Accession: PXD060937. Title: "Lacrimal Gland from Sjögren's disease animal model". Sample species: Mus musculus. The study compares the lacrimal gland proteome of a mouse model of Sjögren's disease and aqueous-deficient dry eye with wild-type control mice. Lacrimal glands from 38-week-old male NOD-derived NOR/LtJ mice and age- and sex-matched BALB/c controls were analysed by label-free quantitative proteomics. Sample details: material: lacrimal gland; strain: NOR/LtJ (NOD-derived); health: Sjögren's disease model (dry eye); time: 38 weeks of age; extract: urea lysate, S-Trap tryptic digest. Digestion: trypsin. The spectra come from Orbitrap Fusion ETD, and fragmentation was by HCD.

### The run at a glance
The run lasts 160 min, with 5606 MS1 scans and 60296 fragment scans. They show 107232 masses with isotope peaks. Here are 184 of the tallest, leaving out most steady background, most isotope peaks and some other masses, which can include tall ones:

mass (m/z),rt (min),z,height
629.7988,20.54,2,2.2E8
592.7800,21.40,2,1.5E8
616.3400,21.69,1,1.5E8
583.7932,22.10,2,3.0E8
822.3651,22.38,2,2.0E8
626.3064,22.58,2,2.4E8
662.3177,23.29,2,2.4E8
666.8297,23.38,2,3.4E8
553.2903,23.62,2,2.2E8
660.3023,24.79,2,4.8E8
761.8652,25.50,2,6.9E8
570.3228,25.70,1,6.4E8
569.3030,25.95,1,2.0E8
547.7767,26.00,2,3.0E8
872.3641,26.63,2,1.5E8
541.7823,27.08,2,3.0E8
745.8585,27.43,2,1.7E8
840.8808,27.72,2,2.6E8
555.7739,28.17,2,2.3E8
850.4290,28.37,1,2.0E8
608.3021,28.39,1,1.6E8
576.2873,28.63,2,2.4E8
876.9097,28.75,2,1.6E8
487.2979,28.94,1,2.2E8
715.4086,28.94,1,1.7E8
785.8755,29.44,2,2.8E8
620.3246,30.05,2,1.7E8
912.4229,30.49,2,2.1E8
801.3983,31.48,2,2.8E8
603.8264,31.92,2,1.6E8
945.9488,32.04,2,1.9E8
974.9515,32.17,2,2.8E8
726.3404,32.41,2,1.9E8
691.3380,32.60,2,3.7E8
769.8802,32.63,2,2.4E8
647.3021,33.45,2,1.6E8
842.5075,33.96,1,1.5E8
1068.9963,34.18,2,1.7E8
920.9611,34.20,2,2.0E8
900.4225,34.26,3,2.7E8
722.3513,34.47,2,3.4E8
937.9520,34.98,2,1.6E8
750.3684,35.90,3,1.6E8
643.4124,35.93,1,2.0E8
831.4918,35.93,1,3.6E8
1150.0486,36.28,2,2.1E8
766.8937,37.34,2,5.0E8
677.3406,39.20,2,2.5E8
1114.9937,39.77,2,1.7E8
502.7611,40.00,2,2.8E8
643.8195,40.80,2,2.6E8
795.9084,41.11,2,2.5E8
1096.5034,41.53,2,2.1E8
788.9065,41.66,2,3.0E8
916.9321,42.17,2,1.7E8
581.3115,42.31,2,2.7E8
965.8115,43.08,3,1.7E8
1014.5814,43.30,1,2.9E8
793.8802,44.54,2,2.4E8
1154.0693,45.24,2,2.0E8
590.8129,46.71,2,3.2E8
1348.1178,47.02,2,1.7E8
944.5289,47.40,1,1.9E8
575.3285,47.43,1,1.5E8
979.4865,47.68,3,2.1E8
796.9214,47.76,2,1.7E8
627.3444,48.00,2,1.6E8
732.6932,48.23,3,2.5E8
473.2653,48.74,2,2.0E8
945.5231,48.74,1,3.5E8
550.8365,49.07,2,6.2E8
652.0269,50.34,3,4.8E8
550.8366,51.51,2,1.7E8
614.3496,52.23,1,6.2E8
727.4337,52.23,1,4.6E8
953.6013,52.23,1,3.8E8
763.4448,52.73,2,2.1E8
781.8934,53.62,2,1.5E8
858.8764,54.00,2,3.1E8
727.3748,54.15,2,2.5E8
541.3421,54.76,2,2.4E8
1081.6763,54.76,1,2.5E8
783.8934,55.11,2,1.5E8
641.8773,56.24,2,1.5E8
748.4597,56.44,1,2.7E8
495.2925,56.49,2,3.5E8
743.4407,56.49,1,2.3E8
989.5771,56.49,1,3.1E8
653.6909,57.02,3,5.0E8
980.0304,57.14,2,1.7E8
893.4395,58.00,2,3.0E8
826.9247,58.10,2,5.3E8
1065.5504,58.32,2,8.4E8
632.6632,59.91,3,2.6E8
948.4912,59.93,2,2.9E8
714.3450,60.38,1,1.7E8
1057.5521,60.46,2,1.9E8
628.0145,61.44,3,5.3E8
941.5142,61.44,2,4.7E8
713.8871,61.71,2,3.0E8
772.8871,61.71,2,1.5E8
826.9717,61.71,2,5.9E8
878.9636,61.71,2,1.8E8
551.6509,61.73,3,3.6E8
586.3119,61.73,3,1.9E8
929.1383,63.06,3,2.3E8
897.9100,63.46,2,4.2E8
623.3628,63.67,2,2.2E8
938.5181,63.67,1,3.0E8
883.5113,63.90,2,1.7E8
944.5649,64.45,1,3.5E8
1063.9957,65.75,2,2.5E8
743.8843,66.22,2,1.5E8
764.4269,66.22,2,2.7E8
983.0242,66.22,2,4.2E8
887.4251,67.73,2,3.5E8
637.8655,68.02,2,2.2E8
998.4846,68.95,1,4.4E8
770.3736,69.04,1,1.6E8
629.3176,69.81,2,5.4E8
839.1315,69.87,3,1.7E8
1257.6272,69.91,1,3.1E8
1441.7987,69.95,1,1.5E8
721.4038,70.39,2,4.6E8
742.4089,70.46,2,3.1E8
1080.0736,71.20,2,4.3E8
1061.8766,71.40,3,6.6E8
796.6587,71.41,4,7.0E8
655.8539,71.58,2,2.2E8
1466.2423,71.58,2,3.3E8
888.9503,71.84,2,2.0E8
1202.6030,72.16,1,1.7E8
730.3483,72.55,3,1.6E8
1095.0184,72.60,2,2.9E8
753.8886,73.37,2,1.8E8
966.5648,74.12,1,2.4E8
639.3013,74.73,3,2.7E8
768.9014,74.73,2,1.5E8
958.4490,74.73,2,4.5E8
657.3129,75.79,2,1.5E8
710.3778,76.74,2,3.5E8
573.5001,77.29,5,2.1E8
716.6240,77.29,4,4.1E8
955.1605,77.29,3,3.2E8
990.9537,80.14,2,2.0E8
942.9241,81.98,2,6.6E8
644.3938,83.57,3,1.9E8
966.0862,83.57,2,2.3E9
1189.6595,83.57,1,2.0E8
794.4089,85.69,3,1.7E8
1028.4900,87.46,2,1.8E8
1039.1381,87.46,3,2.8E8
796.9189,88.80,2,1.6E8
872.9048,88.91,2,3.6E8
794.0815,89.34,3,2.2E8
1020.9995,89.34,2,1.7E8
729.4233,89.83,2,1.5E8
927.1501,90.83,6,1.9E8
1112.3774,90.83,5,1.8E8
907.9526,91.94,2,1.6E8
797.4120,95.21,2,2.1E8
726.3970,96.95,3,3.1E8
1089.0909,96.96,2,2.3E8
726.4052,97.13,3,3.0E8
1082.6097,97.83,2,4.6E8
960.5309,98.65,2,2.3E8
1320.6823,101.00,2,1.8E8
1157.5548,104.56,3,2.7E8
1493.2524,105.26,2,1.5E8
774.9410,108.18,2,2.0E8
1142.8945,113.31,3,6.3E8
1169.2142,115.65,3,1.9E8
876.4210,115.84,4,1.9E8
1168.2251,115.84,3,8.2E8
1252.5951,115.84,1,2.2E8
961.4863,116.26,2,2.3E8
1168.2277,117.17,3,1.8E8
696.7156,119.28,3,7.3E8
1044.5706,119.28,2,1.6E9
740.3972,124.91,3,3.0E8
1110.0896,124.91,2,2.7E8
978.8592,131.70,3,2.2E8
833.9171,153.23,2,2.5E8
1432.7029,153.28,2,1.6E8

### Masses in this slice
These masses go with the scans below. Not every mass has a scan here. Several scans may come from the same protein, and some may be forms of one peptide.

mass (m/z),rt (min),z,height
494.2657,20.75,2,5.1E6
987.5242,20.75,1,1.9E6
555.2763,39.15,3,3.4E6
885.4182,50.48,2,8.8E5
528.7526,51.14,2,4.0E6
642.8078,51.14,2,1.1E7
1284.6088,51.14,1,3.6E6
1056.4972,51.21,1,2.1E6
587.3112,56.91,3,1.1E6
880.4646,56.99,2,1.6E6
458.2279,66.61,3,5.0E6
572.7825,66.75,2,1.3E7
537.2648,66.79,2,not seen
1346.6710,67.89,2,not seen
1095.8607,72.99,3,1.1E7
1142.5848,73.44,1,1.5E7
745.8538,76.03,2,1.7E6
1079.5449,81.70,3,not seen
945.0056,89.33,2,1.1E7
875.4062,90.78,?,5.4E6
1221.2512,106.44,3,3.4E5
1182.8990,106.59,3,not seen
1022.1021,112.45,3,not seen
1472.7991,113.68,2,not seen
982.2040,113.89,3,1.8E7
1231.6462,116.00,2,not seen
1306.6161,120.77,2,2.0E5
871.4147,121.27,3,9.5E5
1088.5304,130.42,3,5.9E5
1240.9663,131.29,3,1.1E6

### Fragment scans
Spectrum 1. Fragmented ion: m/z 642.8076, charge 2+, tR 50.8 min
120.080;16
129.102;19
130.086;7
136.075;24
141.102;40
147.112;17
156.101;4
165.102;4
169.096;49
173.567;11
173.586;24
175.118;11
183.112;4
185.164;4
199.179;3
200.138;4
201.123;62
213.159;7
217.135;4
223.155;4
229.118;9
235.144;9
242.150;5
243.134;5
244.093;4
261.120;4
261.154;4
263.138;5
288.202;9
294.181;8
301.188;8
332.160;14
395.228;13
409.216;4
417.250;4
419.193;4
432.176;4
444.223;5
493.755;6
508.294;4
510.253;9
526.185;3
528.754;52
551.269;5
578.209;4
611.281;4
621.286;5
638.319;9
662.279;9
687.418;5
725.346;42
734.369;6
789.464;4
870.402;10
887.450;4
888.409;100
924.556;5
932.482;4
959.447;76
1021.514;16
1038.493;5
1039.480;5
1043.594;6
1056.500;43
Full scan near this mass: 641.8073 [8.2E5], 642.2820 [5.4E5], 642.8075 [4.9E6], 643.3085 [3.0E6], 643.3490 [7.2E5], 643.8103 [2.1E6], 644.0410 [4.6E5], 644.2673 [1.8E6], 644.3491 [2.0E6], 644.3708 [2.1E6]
Plausible peptides:
1) DIPAYSQDTFK | very high, 99%
Protein: Dolichyl-diphosphooligosaccharide--protein glycosyltransferase subunit 1 (Rpn1, Q91YQ5)
Peak annotations:
mz,ion
120.080,imm(F)
129.102,y1-H2O
130.086,y1-NH3
136.075,imm(Y)
141.102,PA-CO internal
147.112,y1
169.096,PA internal
201.123,a2
229.118,b2
244.093,QD internal
294.181,y2
332.160,PAY internal
395.228,y3
419.193,PAYS internal
510.253,y4
528.754,y9(2+)
621.286,y5-NH3
638.319,y5
662.279,PAYSQD internal
725.346,y6
870.402,y7-H2O
888.409,y7
959.447,y8
1038.493,y9-H2O
1039.480,y9-NH3
1056.500,y9

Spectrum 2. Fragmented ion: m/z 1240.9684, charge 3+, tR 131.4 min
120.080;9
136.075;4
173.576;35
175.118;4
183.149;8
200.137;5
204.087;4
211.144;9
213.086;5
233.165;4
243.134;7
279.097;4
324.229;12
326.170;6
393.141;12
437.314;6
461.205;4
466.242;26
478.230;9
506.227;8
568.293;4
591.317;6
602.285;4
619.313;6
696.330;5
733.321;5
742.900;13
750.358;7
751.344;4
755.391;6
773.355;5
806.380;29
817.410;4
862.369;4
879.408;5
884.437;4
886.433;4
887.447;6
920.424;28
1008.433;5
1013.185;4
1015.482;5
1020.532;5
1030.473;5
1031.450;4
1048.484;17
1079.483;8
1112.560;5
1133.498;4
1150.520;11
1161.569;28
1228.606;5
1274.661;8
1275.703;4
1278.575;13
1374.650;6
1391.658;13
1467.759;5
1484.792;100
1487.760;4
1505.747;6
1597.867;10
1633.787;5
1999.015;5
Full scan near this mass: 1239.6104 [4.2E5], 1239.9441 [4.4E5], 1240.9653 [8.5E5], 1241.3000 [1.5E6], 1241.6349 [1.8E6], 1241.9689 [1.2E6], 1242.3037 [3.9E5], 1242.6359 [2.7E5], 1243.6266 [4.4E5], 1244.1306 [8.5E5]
Plausible peptides:
1) YDNILMEEAAQILEIETFIPLLLQNPQDGFSR | very high, 99%
Protein: RNA helicase aquarius (Aqr, Q8CFQ3)
Peak annotations:
mz,ion
120.080,imm(F)
136.075,imm(Y)
175.118,y1
183.149,IP-CO internal
211.144,IP internal
243.134,LE internal
279.097,b2
324.229,IPL internal
393.141,b3
437.314,IPLL internal
466.242,y4
478.230,a4
506.227,b4
591.317,a5
602.285,b5-NH3
619.313,b5
733.321,b6-NH3
742.900,y13(2+)
750.358,b6
806.380,y7
862.369,b7-NH3
879.408,b7
920.424,y8
1008.433,b8
1030.473,y9-H2O
1031.450,y9-NH3
1048.484,y9
1079.483,b9
1133.498,b10-NH3
1150.520,b10
1161.569,y10
1274.661,y11
1278.575,b11
1374.650,b12-NH3
1391.658,b12
1467.759,y13-NH3
1484.792,y13
1597.867,y14
1633.787,b14

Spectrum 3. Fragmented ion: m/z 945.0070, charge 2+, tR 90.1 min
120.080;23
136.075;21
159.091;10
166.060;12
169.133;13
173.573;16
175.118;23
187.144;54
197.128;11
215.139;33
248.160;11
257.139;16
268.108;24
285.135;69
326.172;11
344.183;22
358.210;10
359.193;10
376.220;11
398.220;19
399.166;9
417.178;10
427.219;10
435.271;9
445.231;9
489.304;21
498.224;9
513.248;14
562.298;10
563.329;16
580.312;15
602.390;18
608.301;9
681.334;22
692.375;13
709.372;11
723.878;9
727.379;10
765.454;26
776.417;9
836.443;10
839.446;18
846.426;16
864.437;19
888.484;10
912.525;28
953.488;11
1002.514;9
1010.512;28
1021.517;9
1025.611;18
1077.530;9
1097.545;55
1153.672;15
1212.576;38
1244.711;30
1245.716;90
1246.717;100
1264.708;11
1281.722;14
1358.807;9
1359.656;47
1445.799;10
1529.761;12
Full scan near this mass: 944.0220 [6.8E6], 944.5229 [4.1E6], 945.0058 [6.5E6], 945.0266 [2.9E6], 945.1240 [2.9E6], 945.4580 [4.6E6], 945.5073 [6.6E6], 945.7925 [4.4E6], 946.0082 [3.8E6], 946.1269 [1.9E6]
Plausible peptides:
1) TLETYQQLFYLLQTK | very high, 99%
Protein: Ras GTPase-activating-like protein IQGAP2 (Iqgap2, Q3UQ44)
Peak annotations:
mz,ion
120.080,imm(F)
136.075,imm(Y)
187.144,a2
197.128,b2-H2O
215.139,b2
248.160,y2
326.172,b3-H2O
344.183,b3
358.210,y3-H2O
359.193,y3-NH3
376.220,y3
427.219,b4-H2O
445.231,b4
489.304,y4
602.390,y5
608.301,b5
765.454,y6
912.525,y7
1025.611,y8
1153.672,y9
1264.708,y10-NH3
1281.722,y10

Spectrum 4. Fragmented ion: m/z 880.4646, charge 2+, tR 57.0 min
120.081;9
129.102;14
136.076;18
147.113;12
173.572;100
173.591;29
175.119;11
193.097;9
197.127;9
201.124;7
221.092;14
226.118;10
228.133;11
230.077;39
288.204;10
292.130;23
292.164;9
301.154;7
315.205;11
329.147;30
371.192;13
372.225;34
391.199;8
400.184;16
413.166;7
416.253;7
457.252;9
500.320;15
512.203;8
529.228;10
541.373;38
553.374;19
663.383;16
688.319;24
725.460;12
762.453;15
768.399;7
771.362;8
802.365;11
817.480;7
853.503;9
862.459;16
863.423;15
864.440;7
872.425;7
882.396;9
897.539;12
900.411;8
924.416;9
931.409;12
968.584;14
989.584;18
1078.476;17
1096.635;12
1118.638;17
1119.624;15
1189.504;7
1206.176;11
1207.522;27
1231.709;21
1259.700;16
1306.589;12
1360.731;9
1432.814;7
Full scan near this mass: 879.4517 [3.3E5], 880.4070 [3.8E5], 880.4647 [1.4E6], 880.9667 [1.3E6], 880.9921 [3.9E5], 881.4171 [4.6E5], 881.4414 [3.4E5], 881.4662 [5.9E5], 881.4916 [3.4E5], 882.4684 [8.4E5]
Plausible peptides:
1) DNVAELEQVVYKPQK | very high, 99%
Protein: Antiviral innate immune response receptor RIG-I (Rigi, Q6Q899)
Peak annotations:
mz,ion
129.102,y1-H2O
136.076,imm(Y)
147.113,y1
230.077,b2
301.154,a3
329.147,b3
371.192,LEQ internal
372.225,y3
400.184,b4
500.320,y4
512.203,b5-NH3
529.228,b5
663.383,y5
762.453,y6
771.362,b7
882.396,b8-NH3
989.584,y8
1231.709,y10
Probable co-eluting peptide: ISSTLYQATAPVLTPAK (2+), giving b2 201.124, y3 315.205, y4 416.253, y7 725.460, y9 897.539, y10 968.584, y11 1096.635, y12 1259.700

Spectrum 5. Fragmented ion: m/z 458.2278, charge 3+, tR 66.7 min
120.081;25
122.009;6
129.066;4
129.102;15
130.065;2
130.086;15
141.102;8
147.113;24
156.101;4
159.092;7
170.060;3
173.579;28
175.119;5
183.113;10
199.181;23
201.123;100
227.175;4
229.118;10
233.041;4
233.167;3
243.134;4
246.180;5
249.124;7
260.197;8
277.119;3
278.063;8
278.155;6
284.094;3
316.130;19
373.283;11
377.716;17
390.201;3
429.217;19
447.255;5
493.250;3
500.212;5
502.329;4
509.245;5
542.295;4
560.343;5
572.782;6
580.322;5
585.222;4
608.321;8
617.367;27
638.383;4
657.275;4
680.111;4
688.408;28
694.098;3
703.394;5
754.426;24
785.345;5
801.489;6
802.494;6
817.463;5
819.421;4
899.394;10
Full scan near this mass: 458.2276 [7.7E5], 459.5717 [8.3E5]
Plausible peptides:
1) DLAGC(+45.99)IHGLSNVK | very high, 99%
Protein: Isocitrate dehydrogenase [NADP], mitochondrial (Idh2, P54071)
Peak annotations:
mz,ion
129.102,y1-H2O
130.086,y1-NH3
147.113,y1
201.123,a2
229.118,b2
246.180,y2
278.063,AGC(+45.99) internal
377.716,y7(2+)
447.255,y4
560.343,y5
572.782,y11(2+)
617.367,y6
754.426,y7

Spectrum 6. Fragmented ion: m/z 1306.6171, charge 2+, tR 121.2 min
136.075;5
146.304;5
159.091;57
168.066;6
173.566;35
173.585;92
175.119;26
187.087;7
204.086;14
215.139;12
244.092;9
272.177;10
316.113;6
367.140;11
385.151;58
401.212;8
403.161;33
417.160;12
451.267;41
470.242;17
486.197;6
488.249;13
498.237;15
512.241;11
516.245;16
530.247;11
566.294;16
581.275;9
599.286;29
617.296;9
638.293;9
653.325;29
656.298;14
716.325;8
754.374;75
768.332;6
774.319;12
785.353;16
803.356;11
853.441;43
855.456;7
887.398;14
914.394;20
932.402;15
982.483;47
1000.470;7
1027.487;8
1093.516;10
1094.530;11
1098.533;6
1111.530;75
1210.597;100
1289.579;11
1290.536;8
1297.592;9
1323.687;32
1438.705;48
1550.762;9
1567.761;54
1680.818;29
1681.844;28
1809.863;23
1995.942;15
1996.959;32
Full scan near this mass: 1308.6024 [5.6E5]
Plausible peptides:
1) ESWLTGEEIEDIVEEVTSDYIR | very high, 99%
Protein: Ras GTPase-activating-like protein IQGAP2 (Iqgap2, Q3UQ44)
Peak annotations:
mz,ion
136.075,imm(Y)
159.091,imm(W)
175.119,y1
215.139,LT internal
316.113,GEE internal
385.151,b3-H2O
403.161,b3
417.160,TGEE internal
451.267,y3
488.249,a4
498.237,b4-H2O
516.245,b4
566.294,y4
599.286,b5-H2O
617.296,b5
653.325,y5
656.298,b6-H2O
754.374,y6
785.353,b7-H2O
803.356,b7
853.441,y7
914.394,b8-H2O
932.402,b8
982.483,y8
1093.516,y9-H2O
1111.530,y9
1210.597,y10
1323.687,y11
1438.705,y12
1567.761,y13
1680.818,y14
1809.863,y15
1995.942,y17
1996.959,y17 isotope

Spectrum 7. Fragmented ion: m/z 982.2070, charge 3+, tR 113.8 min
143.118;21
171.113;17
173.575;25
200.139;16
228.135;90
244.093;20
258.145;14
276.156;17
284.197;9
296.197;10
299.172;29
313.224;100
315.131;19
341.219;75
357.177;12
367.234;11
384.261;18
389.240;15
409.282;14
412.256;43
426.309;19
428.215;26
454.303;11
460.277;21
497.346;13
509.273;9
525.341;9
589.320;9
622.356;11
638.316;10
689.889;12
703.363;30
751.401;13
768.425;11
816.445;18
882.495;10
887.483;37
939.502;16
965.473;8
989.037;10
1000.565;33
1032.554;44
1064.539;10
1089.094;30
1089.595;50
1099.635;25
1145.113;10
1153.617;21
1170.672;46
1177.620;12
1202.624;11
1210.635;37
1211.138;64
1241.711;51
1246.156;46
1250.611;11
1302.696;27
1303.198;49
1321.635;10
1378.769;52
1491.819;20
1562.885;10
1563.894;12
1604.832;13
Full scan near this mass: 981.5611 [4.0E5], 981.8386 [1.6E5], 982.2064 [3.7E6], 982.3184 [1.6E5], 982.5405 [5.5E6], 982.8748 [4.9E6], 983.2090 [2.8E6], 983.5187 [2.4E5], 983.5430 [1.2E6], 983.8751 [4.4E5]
Plausible peptides:
1) IGGILANELSVDEAALHAAVIAINEAIEK | very high, 99%
Protein: Ras GTPase-activating-like protein IQGAP2 (Iqgap2, Q3UQ44)
Peak annotations:
mz,ion
143.118,a2
171.113,b2
200.139,a3
228.135,b3
244.093,NE internal
258.145,y2-H2O
276.156,y2
284.197,GIL internal
299.172,LAN internal
313.224,a4
315.131,ANE internal
341.219,b4
357.177,NEL internal
389.240,y3
412.256,ILAN internal
426.309,a5
428.215,LANE internal
454.303,b5
460.277,y4
497.346,a6
525.341,b6
589.320,y5
622.356,b7-NH3
689.889,y13(2+)
703.363,y6
751.401,b8-NH3
768.425,b8
816.445,y7
887.483,y8
939.502,y18(2+)
989.037,y19(2+)
1000.565,y9
1032.554,y20(2+)
1089.094,y21(2+)
1089.595,y21(2+) isotope
1099.635,y10
1145.113,y22-NH3(2+)
1153.617,y22(2+)
1170.672,y11
1210.635,y23(2+)
1211.138,y23(2+) isotope
1241.711,y12
1246.156,y24(2+)
1302.696,y25(2+)
1303.198,y25(2+) isotope
1378.769,y13
1562.885,y15
1563.894,y15 isotope

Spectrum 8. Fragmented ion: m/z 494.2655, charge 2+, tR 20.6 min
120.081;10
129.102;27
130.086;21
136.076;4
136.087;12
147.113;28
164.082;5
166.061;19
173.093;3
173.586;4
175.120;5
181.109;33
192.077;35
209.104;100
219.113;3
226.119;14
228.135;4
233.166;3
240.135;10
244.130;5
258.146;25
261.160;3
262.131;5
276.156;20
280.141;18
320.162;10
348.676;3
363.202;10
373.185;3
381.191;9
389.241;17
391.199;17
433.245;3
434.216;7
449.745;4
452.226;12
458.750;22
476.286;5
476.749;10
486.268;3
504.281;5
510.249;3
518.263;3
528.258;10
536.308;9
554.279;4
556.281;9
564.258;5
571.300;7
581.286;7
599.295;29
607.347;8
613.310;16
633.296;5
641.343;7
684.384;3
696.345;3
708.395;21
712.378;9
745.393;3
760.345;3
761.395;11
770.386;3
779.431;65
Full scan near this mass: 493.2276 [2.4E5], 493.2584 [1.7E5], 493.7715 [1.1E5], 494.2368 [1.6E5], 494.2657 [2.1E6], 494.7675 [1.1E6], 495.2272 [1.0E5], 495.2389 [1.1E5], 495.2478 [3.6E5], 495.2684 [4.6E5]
Plausible peptides:
1) AHATAFIEK | very high, 99%
Protein: ABPA3 (Scgb1b3, J3QJY4)
Peak annotations:
mz,ion
120.081,imm(F)
129.102,y1-H2O
130.086,y1-NH3
147.113,y1
173.093,AT internal
181.109,a2
209.104,b2
219.113,AF internal
226.119,ATA-H2O internal
233.166,FI-CO internal
244.130,ATA internal
258.146,y2-H2O
261.160,FI internal
262.131,b3-H2O
276.156,y2
280.141,b3
320.162,TAF internal
381.191,b4
389.241,y3
391.199,ATAF internal
433.245,TAFI internal
434.216,b5-H2O
449.745,y8-H2O(2+)
452.226,b5
458.750,y8(2+)
536.308,y4
571.300,a6
581.286,b6-H2O
599.295,b6
607.347,y5
684.384,a7
708.395,y6
712.378,b7
779.431,y7

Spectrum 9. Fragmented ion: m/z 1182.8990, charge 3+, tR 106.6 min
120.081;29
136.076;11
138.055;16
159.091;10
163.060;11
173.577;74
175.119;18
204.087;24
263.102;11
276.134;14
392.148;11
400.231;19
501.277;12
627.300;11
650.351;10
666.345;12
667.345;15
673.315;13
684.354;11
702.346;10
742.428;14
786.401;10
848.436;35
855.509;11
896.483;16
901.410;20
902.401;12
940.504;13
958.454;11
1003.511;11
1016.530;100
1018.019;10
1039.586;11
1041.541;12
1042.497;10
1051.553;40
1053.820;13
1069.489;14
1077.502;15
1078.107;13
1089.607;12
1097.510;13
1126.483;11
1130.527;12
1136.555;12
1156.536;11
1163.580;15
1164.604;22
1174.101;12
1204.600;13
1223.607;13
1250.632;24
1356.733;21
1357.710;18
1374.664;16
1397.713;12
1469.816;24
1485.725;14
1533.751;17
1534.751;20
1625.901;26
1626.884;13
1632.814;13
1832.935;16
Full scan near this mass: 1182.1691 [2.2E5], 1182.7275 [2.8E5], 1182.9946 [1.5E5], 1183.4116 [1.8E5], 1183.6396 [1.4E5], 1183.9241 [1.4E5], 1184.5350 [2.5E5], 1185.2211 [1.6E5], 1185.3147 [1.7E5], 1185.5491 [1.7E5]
Plausible peptides:
1) LSGPESISENDPFWNQLFSFSFPAPTSSSELK via the M+1 peak | low, 60%
Protein: Dymeclin (Dym, Q8CHY3), if the peptide is right
Peak annotations:
mz,ion
120.081,imm(F)
159.091,imm(W)
666.345,b7-H2O
667.345,b7-H2O isotope
673.315,PFWNQ internal
684.354,b7
848.436,y8
1016.530,y10
1163.580,y11
1250.632,y12
1397.713,y13

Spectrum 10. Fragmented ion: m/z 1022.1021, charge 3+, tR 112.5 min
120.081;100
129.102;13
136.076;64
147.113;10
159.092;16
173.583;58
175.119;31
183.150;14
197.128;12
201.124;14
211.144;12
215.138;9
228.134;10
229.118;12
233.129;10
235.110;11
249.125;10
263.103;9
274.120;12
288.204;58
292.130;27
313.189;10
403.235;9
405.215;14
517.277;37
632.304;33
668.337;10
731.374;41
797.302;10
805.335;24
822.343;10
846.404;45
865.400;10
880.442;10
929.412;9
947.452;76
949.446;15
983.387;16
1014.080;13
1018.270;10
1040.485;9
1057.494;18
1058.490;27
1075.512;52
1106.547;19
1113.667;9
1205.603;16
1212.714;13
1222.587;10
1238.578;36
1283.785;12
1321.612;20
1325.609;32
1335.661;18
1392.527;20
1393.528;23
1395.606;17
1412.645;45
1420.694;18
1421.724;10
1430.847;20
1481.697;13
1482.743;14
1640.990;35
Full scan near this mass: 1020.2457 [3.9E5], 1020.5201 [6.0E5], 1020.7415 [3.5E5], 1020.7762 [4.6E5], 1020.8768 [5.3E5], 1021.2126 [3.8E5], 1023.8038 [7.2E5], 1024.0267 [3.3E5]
Plausible peptides:
1) FGSFC(+45.99)PTTC(+45.99)GIADFLSSYQTDVDNDLR | very high, 99%
Protein: Fibrinogen gamma chain (Fgg, Q8VCM7)
Peak annotations:
mz,ion
120.081,imm(F)
136.076,imm(Y)
175.119,y1
201.124,LS internal
235.110,SF internal
263.103,DF internal
274.120,b3-H2O
288.204,y2
292.130,b3
403.235,y3
517.277,y4
632.304,y5
731.374,y6
846.404,y7
947.452,y8
1057.494,y9-H2O
1058.490,y9-NH3
1075.512,y9
1238.578,y10
1325.609,y11
1392.527,b13
1393.528,b13 isotope
1395.606,y12-NH3
1412.645,y12

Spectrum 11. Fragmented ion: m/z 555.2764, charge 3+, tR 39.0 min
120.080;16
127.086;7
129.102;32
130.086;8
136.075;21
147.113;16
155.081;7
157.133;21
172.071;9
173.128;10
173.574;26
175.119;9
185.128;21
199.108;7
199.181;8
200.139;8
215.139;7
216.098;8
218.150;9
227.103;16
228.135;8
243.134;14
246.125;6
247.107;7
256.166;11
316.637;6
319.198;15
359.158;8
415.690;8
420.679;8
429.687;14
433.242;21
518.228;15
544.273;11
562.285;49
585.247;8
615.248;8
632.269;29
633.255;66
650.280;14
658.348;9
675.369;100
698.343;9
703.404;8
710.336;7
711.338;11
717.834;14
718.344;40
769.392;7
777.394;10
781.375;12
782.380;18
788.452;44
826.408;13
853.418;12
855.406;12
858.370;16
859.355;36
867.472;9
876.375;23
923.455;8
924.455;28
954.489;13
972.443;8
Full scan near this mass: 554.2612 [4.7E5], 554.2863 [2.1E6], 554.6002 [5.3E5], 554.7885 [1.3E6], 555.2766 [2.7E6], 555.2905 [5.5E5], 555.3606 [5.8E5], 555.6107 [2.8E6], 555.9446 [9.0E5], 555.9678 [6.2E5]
Plausible peptides:
1) QYKDDPEILENTAK | very high, 99%
Protein: ABPA3 (Scgb1b3, J3QJY4)
Peak annotations:
mz,ion
129.102,y1-H2O
130.086,y1-NH3
136.075,imm(Y)
147.113,y1
199.108,PE-CO internal
200.139,y2-H2O
215.139,EI-CO internal
216.098,NT internal
218.150,y2
227.103,PE internal
243.134,EI internal
316.637,b5-H2O(2+)
319.198,y3
359.158,KDD internal
429.687,b7-H2O(2+)
433.242,y4
518.228,b4-NH3
544.273,y5-H2O
562.285,y5
632.269,b5-H2O
633.255,b5-NH3
650.280,b5
658.348,y6-NH3
675.369,y6
788.452,y7
858.370,b7-H2O
859.355,b7-NH3
876.375,b7

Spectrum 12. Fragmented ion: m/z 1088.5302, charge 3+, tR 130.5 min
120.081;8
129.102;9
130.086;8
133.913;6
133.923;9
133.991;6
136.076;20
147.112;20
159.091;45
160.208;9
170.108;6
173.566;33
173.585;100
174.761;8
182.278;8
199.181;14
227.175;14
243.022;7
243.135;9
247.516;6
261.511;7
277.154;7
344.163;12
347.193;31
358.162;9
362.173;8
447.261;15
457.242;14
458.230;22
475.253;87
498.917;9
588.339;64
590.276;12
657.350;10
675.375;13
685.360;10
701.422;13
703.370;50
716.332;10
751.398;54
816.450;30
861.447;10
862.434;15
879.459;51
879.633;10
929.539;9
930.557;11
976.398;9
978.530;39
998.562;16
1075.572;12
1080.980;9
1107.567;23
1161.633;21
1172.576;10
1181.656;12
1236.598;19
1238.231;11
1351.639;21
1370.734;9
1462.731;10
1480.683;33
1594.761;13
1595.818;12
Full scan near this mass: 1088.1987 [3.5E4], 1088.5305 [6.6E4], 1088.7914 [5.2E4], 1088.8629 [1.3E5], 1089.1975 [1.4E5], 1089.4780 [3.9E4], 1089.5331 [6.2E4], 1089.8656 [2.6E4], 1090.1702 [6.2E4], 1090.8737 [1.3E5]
Plausible peptides:
1) ILDPTYILSYMSSWLEDEEVQYIQAEK | very high, 99%
Protein: Antiviral innate immune response receptor RIG-I (Rigi, Q6Q899)
Peak annotations:
mz,ion
129.102,y1-H2O
130.086,y1-NH3
136.076,imm(Y)
147.112,y1
159.091,imm(W)
199.181,a2
227.175,b2
243.135,LE internal
277.154,YI internal
344.163,PTY-H2O internal
347.193,y3
358.162,LED internal
362.173,PTY internal
457.242,y4-H2O
458.230,y4-NH3
475.253,y4
588.339,y5
675.375,a6
685.360,b6-H2O
703.370,b6
751.398,y6
816.450,b7
861.447,y7-H2O
862.434,y7-NH3
879.459,y7
929.539,b8
978.530,y8
998.562,b9-H2O
1107.567,y9
1161.633,b10-H2O
1236.598,y10
1351.639,y11
1480.683,y12

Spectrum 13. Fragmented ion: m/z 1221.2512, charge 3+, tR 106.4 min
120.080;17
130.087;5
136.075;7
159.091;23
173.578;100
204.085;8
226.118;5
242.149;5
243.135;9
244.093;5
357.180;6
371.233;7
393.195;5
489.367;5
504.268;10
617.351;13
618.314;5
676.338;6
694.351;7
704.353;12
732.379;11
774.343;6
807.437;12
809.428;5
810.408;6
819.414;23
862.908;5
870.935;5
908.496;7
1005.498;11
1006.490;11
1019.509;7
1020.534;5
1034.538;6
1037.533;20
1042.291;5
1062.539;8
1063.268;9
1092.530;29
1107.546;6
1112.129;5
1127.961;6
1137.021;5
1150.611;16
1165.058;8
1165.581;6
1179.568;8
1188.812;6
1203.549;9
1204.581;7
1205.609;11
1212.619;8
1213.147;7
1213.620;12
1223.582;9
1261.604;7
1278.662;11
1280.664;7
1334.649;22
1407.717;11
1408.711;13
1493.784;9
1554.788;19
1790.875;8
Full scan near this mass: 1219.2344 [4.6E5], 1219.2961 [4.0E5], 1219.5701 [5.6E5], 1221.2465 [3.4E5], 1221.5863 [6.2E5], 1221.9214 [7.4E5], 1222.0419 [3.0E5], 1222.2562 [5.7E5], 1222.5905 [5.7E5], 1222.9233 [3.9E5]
Plausible peptides:
1) IENISHLTELQEFWMNDNLLESWSDLDELK | very high, 99%
Protein: Protein phosphatase 1 regulatory subunit 7 (Ppp1r7, Q3UM45)
Peak annotations:
mz,ion
120.080,imm(F)
130.087,y1-NH3
159.091,imm(W)
242.149,LQ internal
243.135,b2
244.093,EN internal
357.180,b3
371.233,y3-H2O
504.268,y4
617.351,y5
676.338,b6-H2O
694.351,b6
704.353,b12(2+)
732.379,y6
807.437,b7
819.414,y7
870.935,b14(2+)
908.496,b8
1005.498,y8
1019.509,b9-H2O
1037.533,b9
1092.530,y9
1150.611,b10
1203.549,y10-H2O
1278.662,b11
1334.649,y11
1407.717,b12
1408.711,b12 isotope
1554.788,b13
1790.875,y15

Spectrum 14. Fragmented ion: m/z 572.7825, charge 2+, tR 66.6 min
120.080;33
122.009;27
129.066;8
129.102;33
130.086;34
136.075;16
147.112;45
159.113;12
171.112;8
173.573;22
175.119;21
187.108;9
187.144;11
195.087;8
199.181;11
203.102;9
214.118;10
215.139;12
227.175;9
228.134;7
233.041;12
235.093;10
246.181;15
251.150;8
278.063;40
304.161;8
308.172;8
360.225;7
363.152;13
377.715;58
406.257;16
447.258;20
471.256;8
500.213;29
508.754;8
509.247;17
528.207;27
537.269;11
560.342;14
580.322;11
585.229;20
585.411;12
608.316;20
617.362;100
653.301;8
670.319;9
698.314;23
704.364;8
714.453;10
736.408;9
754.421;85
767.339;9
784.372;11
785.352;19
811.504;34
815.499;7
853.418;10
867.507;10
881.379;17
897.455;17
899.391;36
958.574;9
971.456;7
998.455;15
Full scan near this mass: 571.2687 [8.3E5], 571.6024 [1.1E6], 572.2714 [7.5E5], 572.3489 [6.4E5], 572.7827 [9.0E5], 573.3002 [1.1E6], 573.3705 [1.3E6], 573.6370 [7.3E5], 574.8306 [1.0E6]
Relative to scan 5, this peptide measures about 228.11 Da lighter. Recurring here: scan 5's y1, y2, y4, y5, y6, y7 and y7(2+).
Plausible peptides:
1) AGC(+45.99)IHGLSNVK | very high, 99%
Protein: Isocitrate dehydrogenase [NADP], mitochondrial (Idh2, P54071)
Peak annotations:
mz,ion
129.066,b2
129.102,y1-H2O
130.086,y1-NH3
147.112,y1
171.112,GL internal
195.087,HG internal
214.118,NV internal
246.181,y2
251.150,IH internal
278.063,b3
308.172,IHG internal
360.225,y3
377.715,y7(2+)
447.258,y4
500.213,a5
508.754,y9(2+)
528.207,b5
537.269,y10(2+)
560.342,y5
585.229,b6
617.362,y6
670.319,a7
698.314,b7
736.408,y7-H2O
754.421,y7
767.339,b8-H2O
785.352,b8
867.507,y8
881.379,b9-H2O
899.391,b9
998.455,b10

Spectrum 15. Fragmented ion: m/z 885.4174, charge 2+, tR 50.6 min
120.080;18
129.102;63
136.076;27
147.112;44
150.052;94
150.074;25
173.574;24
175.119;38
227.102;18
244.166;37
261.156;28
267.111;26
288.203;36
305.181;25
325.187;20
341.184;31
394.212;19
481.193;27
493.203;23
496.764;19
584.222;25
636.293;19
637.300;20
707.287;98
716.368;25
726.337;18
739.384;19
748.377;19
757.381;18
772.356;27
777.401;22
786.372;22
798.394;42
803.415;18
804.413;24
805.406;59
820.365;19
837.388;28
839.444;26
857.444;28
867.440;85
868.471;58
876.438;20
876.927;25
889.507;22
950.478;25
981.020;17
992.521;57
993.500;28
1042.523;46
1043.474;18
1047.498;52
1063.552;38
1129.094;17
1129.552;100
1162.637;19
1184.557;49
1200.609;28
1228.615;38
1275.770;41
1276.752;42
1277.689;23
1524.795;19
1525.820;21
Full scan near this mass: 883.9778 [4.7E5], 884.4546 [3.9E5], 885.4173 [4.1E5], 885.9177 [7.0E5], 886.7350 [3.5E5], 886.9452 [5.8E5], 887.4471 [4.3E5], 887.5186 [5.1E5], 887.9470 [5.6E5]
Plausible peptides:
1) SSPSNIHNILPEC(+45.99)ANK | very high, 99%
Protein: Ras GTPase-activating-like protein IQGAP2 (Iqgap2, Q3UQ44)
Peak annotations:
mz,ion
129.102,y1-H2O
147.112,y1
261.156,y2
481.193,y4
707.287,y6
798.394,y14(2+)
820.365,y7
837.388,b8
950.478,b9
1047.498,y9
1063.552,b10
1184.557,y10

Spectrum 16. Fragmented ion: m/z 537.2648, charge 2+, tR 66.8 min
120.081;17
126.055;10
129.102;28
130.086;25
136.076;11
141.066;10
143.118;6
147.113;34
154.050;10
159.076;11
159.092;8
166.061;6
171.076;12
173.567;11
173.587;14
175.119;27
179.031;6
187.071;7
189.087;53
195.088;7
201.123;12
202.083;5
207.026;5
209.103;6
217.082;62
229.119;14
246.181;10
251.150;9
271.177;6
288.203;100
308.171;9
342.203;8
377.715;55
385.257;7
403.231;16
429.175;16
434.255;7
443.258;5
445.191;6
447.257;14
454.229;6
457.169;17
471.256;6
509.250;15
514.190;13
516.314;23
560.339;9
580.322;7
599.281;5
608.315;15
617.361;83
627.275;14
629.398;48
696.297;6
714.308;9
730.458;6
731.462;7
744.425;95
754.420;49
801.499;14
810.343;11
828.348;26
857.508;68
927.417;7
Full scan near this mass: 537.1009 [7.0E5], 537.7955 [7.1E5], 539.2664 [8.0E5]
Compared with scan 14, this peptide measures about 71.04 Da lighter. The peaks in common include scan 14's y1, y2, y4, y5, y6, y7 and y7(2+). Shifted by that mass: that scan's b3 to 207.026 (b2 here), b5 to 457.169 (b4 here), b6 to 514.190 (b5 here), b7 to 627.275 (b6 here), b8 to 714.308 (b7 here).
Plausible peptides:
1) GC(+45.99)IHGLSNVK | very high, 99%
Protein: Isocitrate dehydrogenase [NADP], mitochondrial (Idh2, P54071)
Peak annotations:
mz,ion
129.102,y1-H2O
130.086,y1-NH3
147.113,y1
179.031,a2
207.026,b2
246.181,y2
308.171,IHG internal
377.715,y7(2+)
429.175,a4
434.255,y8(2+)
447.257,y4
457.169,b4
514.190,b5
560.339,y5
599.281,a6
617.361,y6
627.275,b6
696.297,b7-H2O
714.308,b7
754.420,y7
810.343,b8-H2O
828.348,b8
927.417,b9

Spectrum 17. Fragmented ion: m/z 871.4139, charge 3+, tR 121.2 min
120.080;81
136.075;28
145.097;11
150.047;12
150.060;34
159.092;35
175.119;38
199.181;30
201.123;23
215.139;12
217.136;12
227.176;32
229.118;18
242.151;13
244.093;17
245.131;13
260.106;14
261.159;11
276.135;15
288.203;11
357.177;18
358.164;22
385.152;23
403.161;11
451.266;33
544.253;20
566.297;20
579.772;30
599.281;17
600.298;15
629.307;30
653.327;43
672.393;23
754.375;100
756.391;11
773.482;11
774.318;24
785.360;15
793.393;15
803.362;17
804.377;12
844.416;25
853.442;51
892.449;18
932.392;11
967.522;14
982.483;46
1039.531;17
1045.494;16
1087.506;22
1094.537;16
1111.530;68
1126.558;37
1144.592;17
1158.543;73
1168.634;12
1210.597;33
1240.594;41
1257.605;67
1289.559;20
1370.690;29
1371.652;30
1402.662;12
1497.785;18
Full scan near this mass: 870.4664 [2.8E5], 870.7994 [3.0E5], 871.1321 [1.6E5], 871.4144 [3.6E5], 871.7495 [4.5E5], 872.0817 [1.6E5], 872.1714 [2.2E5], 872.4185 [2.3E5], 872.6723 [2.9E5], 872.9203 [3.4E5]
Same neutral mass as scan 6, in a different charge state and at about the same time. Shared peaks include that scan's y3, y4, y5, y6, y7, y8, y9 and y10.
Plausible peptides:
1) ESWLTGEEIEDIVEEVTSDYIR | very high, 99%
Protein: Ras GTPase-activating-like protein IQGAP2 (Iqgap2, Q3UQ44)
Peak annotations:
mz,ion
136.075,imm(Y)
159.092,imm(W)
175.119,y1
288.203,y2
358.164,IED internal
385.152,b3-H2O
403.161,b3
451.266,y3
566.297,y4
599.281,b5-H2O
653.327,y5
754.375,y6
785.360,b7-H2O
803.362,b7
853.442,y7
932.392,b8
982.483,y8
1045.494,b9
1111.530,y9
1210.597,y10
1289.559,b11
1402.662,b12

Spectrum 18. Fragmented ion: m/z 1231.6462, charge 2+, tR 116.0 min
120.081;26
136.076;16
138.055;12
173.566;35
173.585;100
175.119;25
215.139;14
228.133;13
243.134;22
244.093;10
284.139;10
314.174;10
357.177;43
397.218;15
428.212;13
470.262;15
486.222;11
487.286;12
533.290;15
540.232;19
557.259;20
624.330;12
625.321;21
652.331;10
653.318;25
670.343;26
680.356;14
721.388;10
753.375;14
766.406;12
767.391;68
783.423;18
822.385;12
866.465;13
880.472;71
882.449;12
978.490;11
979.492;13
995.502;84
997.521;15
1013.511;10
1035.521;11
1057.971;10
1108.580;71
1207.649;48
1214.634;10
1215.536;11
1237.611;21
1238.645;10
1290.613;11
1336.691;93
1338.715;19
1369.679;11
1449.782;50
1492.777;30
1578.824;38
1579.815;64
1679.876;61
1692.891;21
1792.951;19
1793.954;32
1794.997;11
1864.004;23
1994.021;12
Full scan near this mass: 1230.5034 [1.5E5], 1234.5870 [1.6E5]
Plausible peptides:
1) IENLEALTELEVLDISFNMLR | very high, 99%
Protein: Protein phosphatase 1 regulatory subunit 7 (Ppp1r7, Q3UM45)
Peak annotations:
mz,ion
120.081,imm(F)
175.119,y1
215.139,a2
228.133,NL internal
243.134,b2
244.093,EN internal
314.174,LEA internal
357.177,b3
428.212,NLEA internal
470.262,b4
486.222,ENLE internal
533.290,y4
652.331,b6-H2O
653.318,b6-NH3
670.343,b6
680.356,y5
766.406,b7-NH3
767.391,y6
783.423,b7
866.465,b8-H2O
880.472,y7
995.502,y8
1013.511,b9
1108.580,y9
1207.649,y10
1336.691,y11
1449.782,y12
1578.824,y13
1579.815,y13 isotope
1679.876,y14
1792.951,y15
1793.954,y15 isotope
1864.004,y16

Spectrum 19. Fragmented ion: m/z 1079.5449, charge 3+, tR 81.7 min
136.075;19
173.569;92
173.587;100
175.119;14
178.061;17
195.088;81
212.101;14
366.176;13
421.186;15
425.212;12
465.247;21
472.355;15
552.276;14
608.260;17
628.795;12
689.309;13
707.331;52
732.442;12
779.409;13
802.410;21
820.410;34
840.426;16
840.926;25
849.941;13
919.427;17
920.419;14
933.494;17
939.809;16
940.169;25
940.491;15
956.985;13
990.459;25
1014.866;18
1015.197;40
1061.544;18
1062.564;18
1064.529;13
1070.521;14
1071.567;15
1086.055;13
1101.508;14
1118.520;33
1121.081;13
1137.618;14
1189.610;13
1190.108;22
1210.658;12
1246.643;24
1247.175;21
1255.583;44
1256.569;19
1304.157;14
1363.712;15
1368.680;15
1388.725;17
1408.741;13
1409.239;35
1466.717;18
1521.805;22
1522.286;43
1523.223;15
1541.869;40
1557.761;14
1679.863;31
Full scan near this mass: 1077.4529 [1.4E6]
Plausible peptides:
1) GHPEPLDLHLGMFLPTLLHQATEEQQER | high, 90%
Protein: Acyl-coenzyme A oxidase (Q8C168)
Peak annotations:
mz,ion
175.119,y1
195.088,b2
421.186,b4
552.276,PEPLD internal
779.409,b14(2+)
840.426,y14(2+)
840.926,y14(2+) isotope
919.427,y7
990.459,y8
1014.866,y26(3+)
1015.197,y26(3+) isotope
1064.529,y18(2+)
1101.508,y9-NH3
1118.520,y9
1121.081,y19(2+)
1189.610,y20(2+)
1190.108,y20(2+) isotope
1255.583,y10
1368.680,y11
1408.741,y24(2+)
1409.239,y24(2+) isotope
1521.805,y26(2+)
1523.223,b27-NH3(2+)
1679.863,y14

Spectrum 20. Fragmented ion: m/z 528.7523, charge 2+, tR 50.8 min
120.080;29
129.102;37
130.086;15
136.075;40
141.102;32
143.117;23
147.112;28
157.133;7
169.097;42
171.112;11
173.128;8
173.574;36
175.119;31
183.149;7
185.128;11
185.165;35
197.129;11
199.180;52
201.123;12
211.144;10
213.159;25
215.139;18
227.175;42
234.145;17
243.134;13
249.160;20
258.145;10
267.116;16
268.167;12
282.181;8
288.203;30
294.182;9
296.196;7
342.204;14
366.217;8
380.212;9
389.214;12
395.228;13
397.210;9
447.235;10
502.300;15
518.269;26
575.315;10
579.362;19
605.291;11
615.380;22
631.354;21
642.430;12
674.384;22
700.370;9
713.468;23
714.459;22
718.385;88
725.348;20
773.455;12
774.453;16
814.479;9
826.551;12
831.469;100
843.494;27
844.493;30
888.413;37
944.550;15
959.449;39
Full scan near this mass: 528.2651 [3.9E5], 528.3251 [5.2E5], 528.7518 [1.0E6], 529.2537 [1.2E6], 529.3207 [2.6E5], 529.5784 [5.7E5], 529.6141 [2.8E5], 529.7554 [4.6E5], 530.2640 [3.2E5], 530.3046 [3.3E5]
Against scan 1, the neutral mass is about 228.11 Da lighter. The two peak together, so the shorter may have broken off the longer in the ion source. Recurring here: scan 1's y1, y2, y3, y6, y7 and y8.
Plausible peptides:
1) PAYSQDTFK | very high, 99%
Protein: Dolichyl-diphosphooligosaccharide--protein glycosyltransferase subunit 1 (Rpn1, Q91YQ5)
Peak annotations:
mz,ion
120.080,imm(F)
129.102,y1-H2O
130.086,y1-NH3
136.075,imm(Y)
141.102,a2
147.112,y1
169.097,b2
294.182,y2
395.228,y3
725.348,y6
888.413,y7
959.449,y8

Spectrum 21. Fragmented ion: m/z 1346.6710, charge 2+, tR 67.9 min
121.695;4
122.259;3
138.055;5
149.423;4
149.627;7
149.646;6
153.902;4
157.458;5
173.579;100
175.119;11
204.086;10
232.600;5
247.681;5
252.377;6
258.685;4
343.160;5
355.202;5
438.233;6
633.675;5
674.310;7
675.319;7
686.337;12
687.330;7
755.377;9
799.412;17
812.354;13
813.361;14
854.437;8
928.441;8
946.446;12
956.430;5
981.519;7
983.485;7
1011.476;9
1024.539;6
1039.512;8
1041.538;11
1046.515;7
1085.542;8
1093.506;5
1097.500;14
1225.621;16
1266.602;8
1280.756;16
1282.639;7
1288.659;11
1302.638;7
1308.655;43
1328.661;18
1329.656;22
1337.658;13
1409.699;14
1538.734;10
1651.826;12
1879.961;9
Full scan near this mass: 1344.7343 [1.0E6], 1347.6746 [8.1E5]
Plausible peptides:
1) NQPGSTLTEILETPATGQQELEHAK | high, 90%
Protein: Ras GTPase-activating-like protein IQGAP2 (Iqgap2, Q3UQ44)
Peak annotations:
mz,ion
343.160,PGST internal
854.437,y7
928.441,b9
1039.512,y9
1225.621,y23(2+)
1266.602,b12-NH3
1308.655,y12
1337.658,parent-H2O(2+)
1409.699,y13
1538.734,y14
1651.826,y15

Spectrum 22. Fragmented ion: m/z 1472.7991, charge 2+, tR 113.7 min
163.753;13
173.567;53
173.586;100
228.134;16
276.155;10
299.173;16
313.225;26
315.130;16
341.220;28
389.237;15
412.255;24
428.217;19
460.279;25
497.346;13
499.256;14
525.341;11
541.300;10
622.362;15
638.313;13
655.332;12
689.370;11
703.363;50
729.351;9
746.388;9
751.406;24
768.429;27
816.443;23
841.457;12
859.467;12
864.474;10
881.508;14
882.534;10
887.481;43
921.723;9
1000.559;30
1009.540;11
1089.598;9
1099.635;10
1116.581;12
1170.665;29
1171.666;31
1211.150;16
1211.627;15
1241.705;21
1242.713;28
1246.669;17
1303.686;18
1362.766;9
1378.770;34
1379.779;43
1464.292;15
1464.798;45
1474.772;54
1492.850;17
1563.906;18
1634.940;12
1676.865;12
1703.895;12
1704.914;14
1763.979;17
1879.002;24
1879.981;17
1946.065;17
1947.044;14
The same neutral mass as scan 7, at another charge and at about the same time. Recurring here: that scan's y6, y7, y8, y9, y10, y11, y12 and y13.
Plausible peptides:
1) IGGILANELSVDEAALHAAVIAINEAIEK | very high, 98%
Protein: Ras GTPase-activating-like protein IQGAP2 (Iqgap2, Q3UQ44)
Peak annotations:
mz,ion
228.134,b3
276.155,y2
299.173,LAN internal
313.225,a4
315.130,ANE internal
341.220,b4
389.237,y3
412.255,ILAN internal
460.279,y4
497.346,a6
525.341,b6
622.362,b7-NH3
703.363,y6
751.406,b8-NH3
768.429,b8
816.443,y7
864.474,b9-NH3
881.508,b9
887.481,y8
1000.559,y9
1099.635,y10
1170.665,y11
1171.666,y11 isotope
1241.705,y12
1242.713,y12 isotope
1378.770,y13
1379.779,y13 isotope
1464.292,parent-NH3(2+)
1464.798,parent-NH3(2+) isotope
1703.895,b17

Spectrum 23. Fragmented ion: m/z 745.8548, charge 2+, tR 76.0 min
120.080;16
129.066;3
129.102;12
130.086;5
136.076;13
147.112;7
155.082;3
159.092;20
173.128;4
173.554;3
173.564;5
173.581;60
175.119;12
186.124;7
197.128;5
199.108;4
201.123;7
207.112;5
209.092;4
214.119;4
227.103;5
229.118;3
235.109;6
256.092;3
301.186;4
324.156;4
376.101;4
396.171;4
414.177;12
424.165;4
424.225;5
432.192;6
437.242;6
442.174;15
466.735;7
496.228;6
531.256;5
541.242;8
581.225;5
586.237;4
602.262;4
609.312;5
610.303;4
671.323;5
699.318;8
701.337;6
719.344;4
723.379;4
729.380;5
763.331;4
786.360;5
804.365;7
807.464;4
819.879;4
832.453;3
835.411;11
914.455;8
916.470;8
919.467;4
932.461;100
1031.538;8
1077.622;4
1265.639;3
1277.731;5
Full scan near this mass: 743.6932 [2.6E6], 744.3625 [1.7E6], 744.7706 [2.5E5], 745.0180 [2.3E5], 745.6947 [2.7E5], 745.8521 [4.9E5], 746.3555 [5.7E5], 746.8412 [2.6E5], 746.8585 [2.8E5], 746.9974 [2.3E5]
Plausible peptides:
1) EGSWVPPELC(+45.99)LSK | very high, 99%
Protein: Ras GTPase-activating-like protein IQGAP2 (Iqgap2, Q3UQ44)
Peak annotations:
mz,ion
129.102,y1-H2O
130.086,y1-NH3
147.112,y1
159.092,imm(W)
256.092,b3-H2O
324.156,PPE internal
437.242,PPEL internal
442.174,b4-H2O
466.735,y8(2+)
496.228,y4
541.242,b5-H2O
586.237,PPELC(+45.99) internal
609.312,y5
835.411,y7
914.455,y8-H2O
932.461,y8
1031.538,y9

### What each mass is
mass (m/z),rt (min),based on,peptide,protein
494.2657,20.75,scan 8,AHATAFIEK,Scgb1b3
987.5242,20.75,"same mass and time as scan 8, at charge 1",AHATAFIEK,Scgb1b3
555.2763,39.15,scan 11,QYKDDPEILENTAK,Scgb1b3
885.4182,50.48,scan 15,SSPSNIHNILPEC(+45.99)ANK,Iqgap2
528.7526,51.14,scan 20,PAYSQDTFK,Rpn1
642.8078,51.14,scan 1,DIPAYSQDTFK,Rpn1
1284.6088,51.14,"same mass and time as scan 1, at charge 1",DIPAYSQDTFK,Rpn1
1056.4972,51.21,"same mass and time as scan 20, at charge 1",PAYSQDTFK,Rpn1
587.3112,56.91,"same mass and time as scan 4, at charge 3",DNVAELEQVVYKPQK,Rigi
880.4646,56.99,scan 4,DNVAELEQVVYKPQK,Rigi
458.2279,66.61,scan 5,DLAGC(+45.99)IHGLSNVK,Idh2
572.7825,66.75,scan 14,AGC(+45.99)IHGLSNVK,Idh2
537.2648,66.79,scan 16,GC(+45.99)IHGLSNVK,Idh2
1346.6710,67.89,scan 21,NQPGSTLTEILETPATGQQELEHAK,Iqgap2
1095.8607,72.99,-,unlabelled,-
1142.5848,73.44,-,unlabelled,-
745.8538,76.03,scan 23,EGSWVPPELC(+45.99)LSK,Iqgap2
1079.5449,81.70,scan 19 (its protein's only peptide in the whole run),GHPEPLDLHLGMFLPTLLHQATEEQQER,Acyl-coenzyme A oxidase (Q8C168) (rests on one peptide)
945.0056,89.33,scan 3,TLETYQQLFYLLQTK,Iqgap2
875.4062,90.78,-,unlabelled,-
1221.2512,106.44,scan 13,IENISHLTELQEFWMNDNLLESWSDLDELK,Ppp1r7
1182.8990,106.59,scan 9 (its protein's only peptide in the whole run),LSGPESISENDPFWNQLFSFSFPAPTSSSELK via the M+1 peak (uncertain),"Dym, if the peptide is right (rests on one peptide)"
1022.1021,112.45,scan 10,FGSFC(+45.99)PTTC(+45.99)GIADFLSSYQTDVDNDLR,Fgg
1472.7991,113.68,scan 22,IGGILANELSVDEAALHAAVIAINEAIEK,Iqgap2
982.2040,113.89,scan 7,IGGILANELSVDEAALHAAVIAINEAIEK,Iqgap2
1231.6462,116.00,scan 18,IENLEALTELEVLDISFNMLR,Ppp1r7
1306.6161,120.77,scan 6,ESWLTGEEIEDIVEEVTSDYIR,Iqgap2
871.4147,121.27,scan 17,ESWLTGEEIEDIVEEVTSDYIR,Iqgap2
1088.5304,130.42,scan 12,ILDPTYILSYMSSWLEDEEVQYIQAEK,Rigi
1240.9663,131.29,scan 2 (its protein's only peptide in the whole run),YDNILMEEAAQILEIETFIPLLLQNPQDGFSR,Aqr (rests on one peptide)

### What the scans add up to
- Scans 1 and 20: 2 peptides of Dolichyl-diphosphooligosaccharide--protein glycosyltransferase subunit 1 (Rpn1, Q91YQ5). These scans cover residues 206-216 of its 608 residues.
- Scans 3, 6, 7, 15, 17, 21, 22 and 23: 6 peptides of Ras GTPase-activating-like protein IQGAP2 (Iqgap2, Q3UQ44). These scans cover residues 199-227, 563-578, 619-653, 881-895 and 1313-1337 of its 1575 residues.
- Scans 4 and 12: 2 peptides of Antiviral innate immune response receptor RIG-I (Rigi, Q6Q899). These scans cover residues 19-45 and 445-459 of its 926 residues.
- Scans 5, 14 and 16: 3 peptides of Isocitrate dehydrogenase [NADP], mitochondrial (Idh2, P54071). These scans cover residues 414-426 of its 452 residues.
- Scans 8 and 11: 2 peptides of ABPA3 (Scgb1b3, J3QJY4). These scans cover residues 50-63 and 78-86 of its 93 residues.
- Scans 13 and 18: 2 peptides of Protein phosphatase 1 regulatory subunit 7 (Ppp1r7, Q3UM45). These scans cover residues 136-156 and 290-319 of its 361 residues.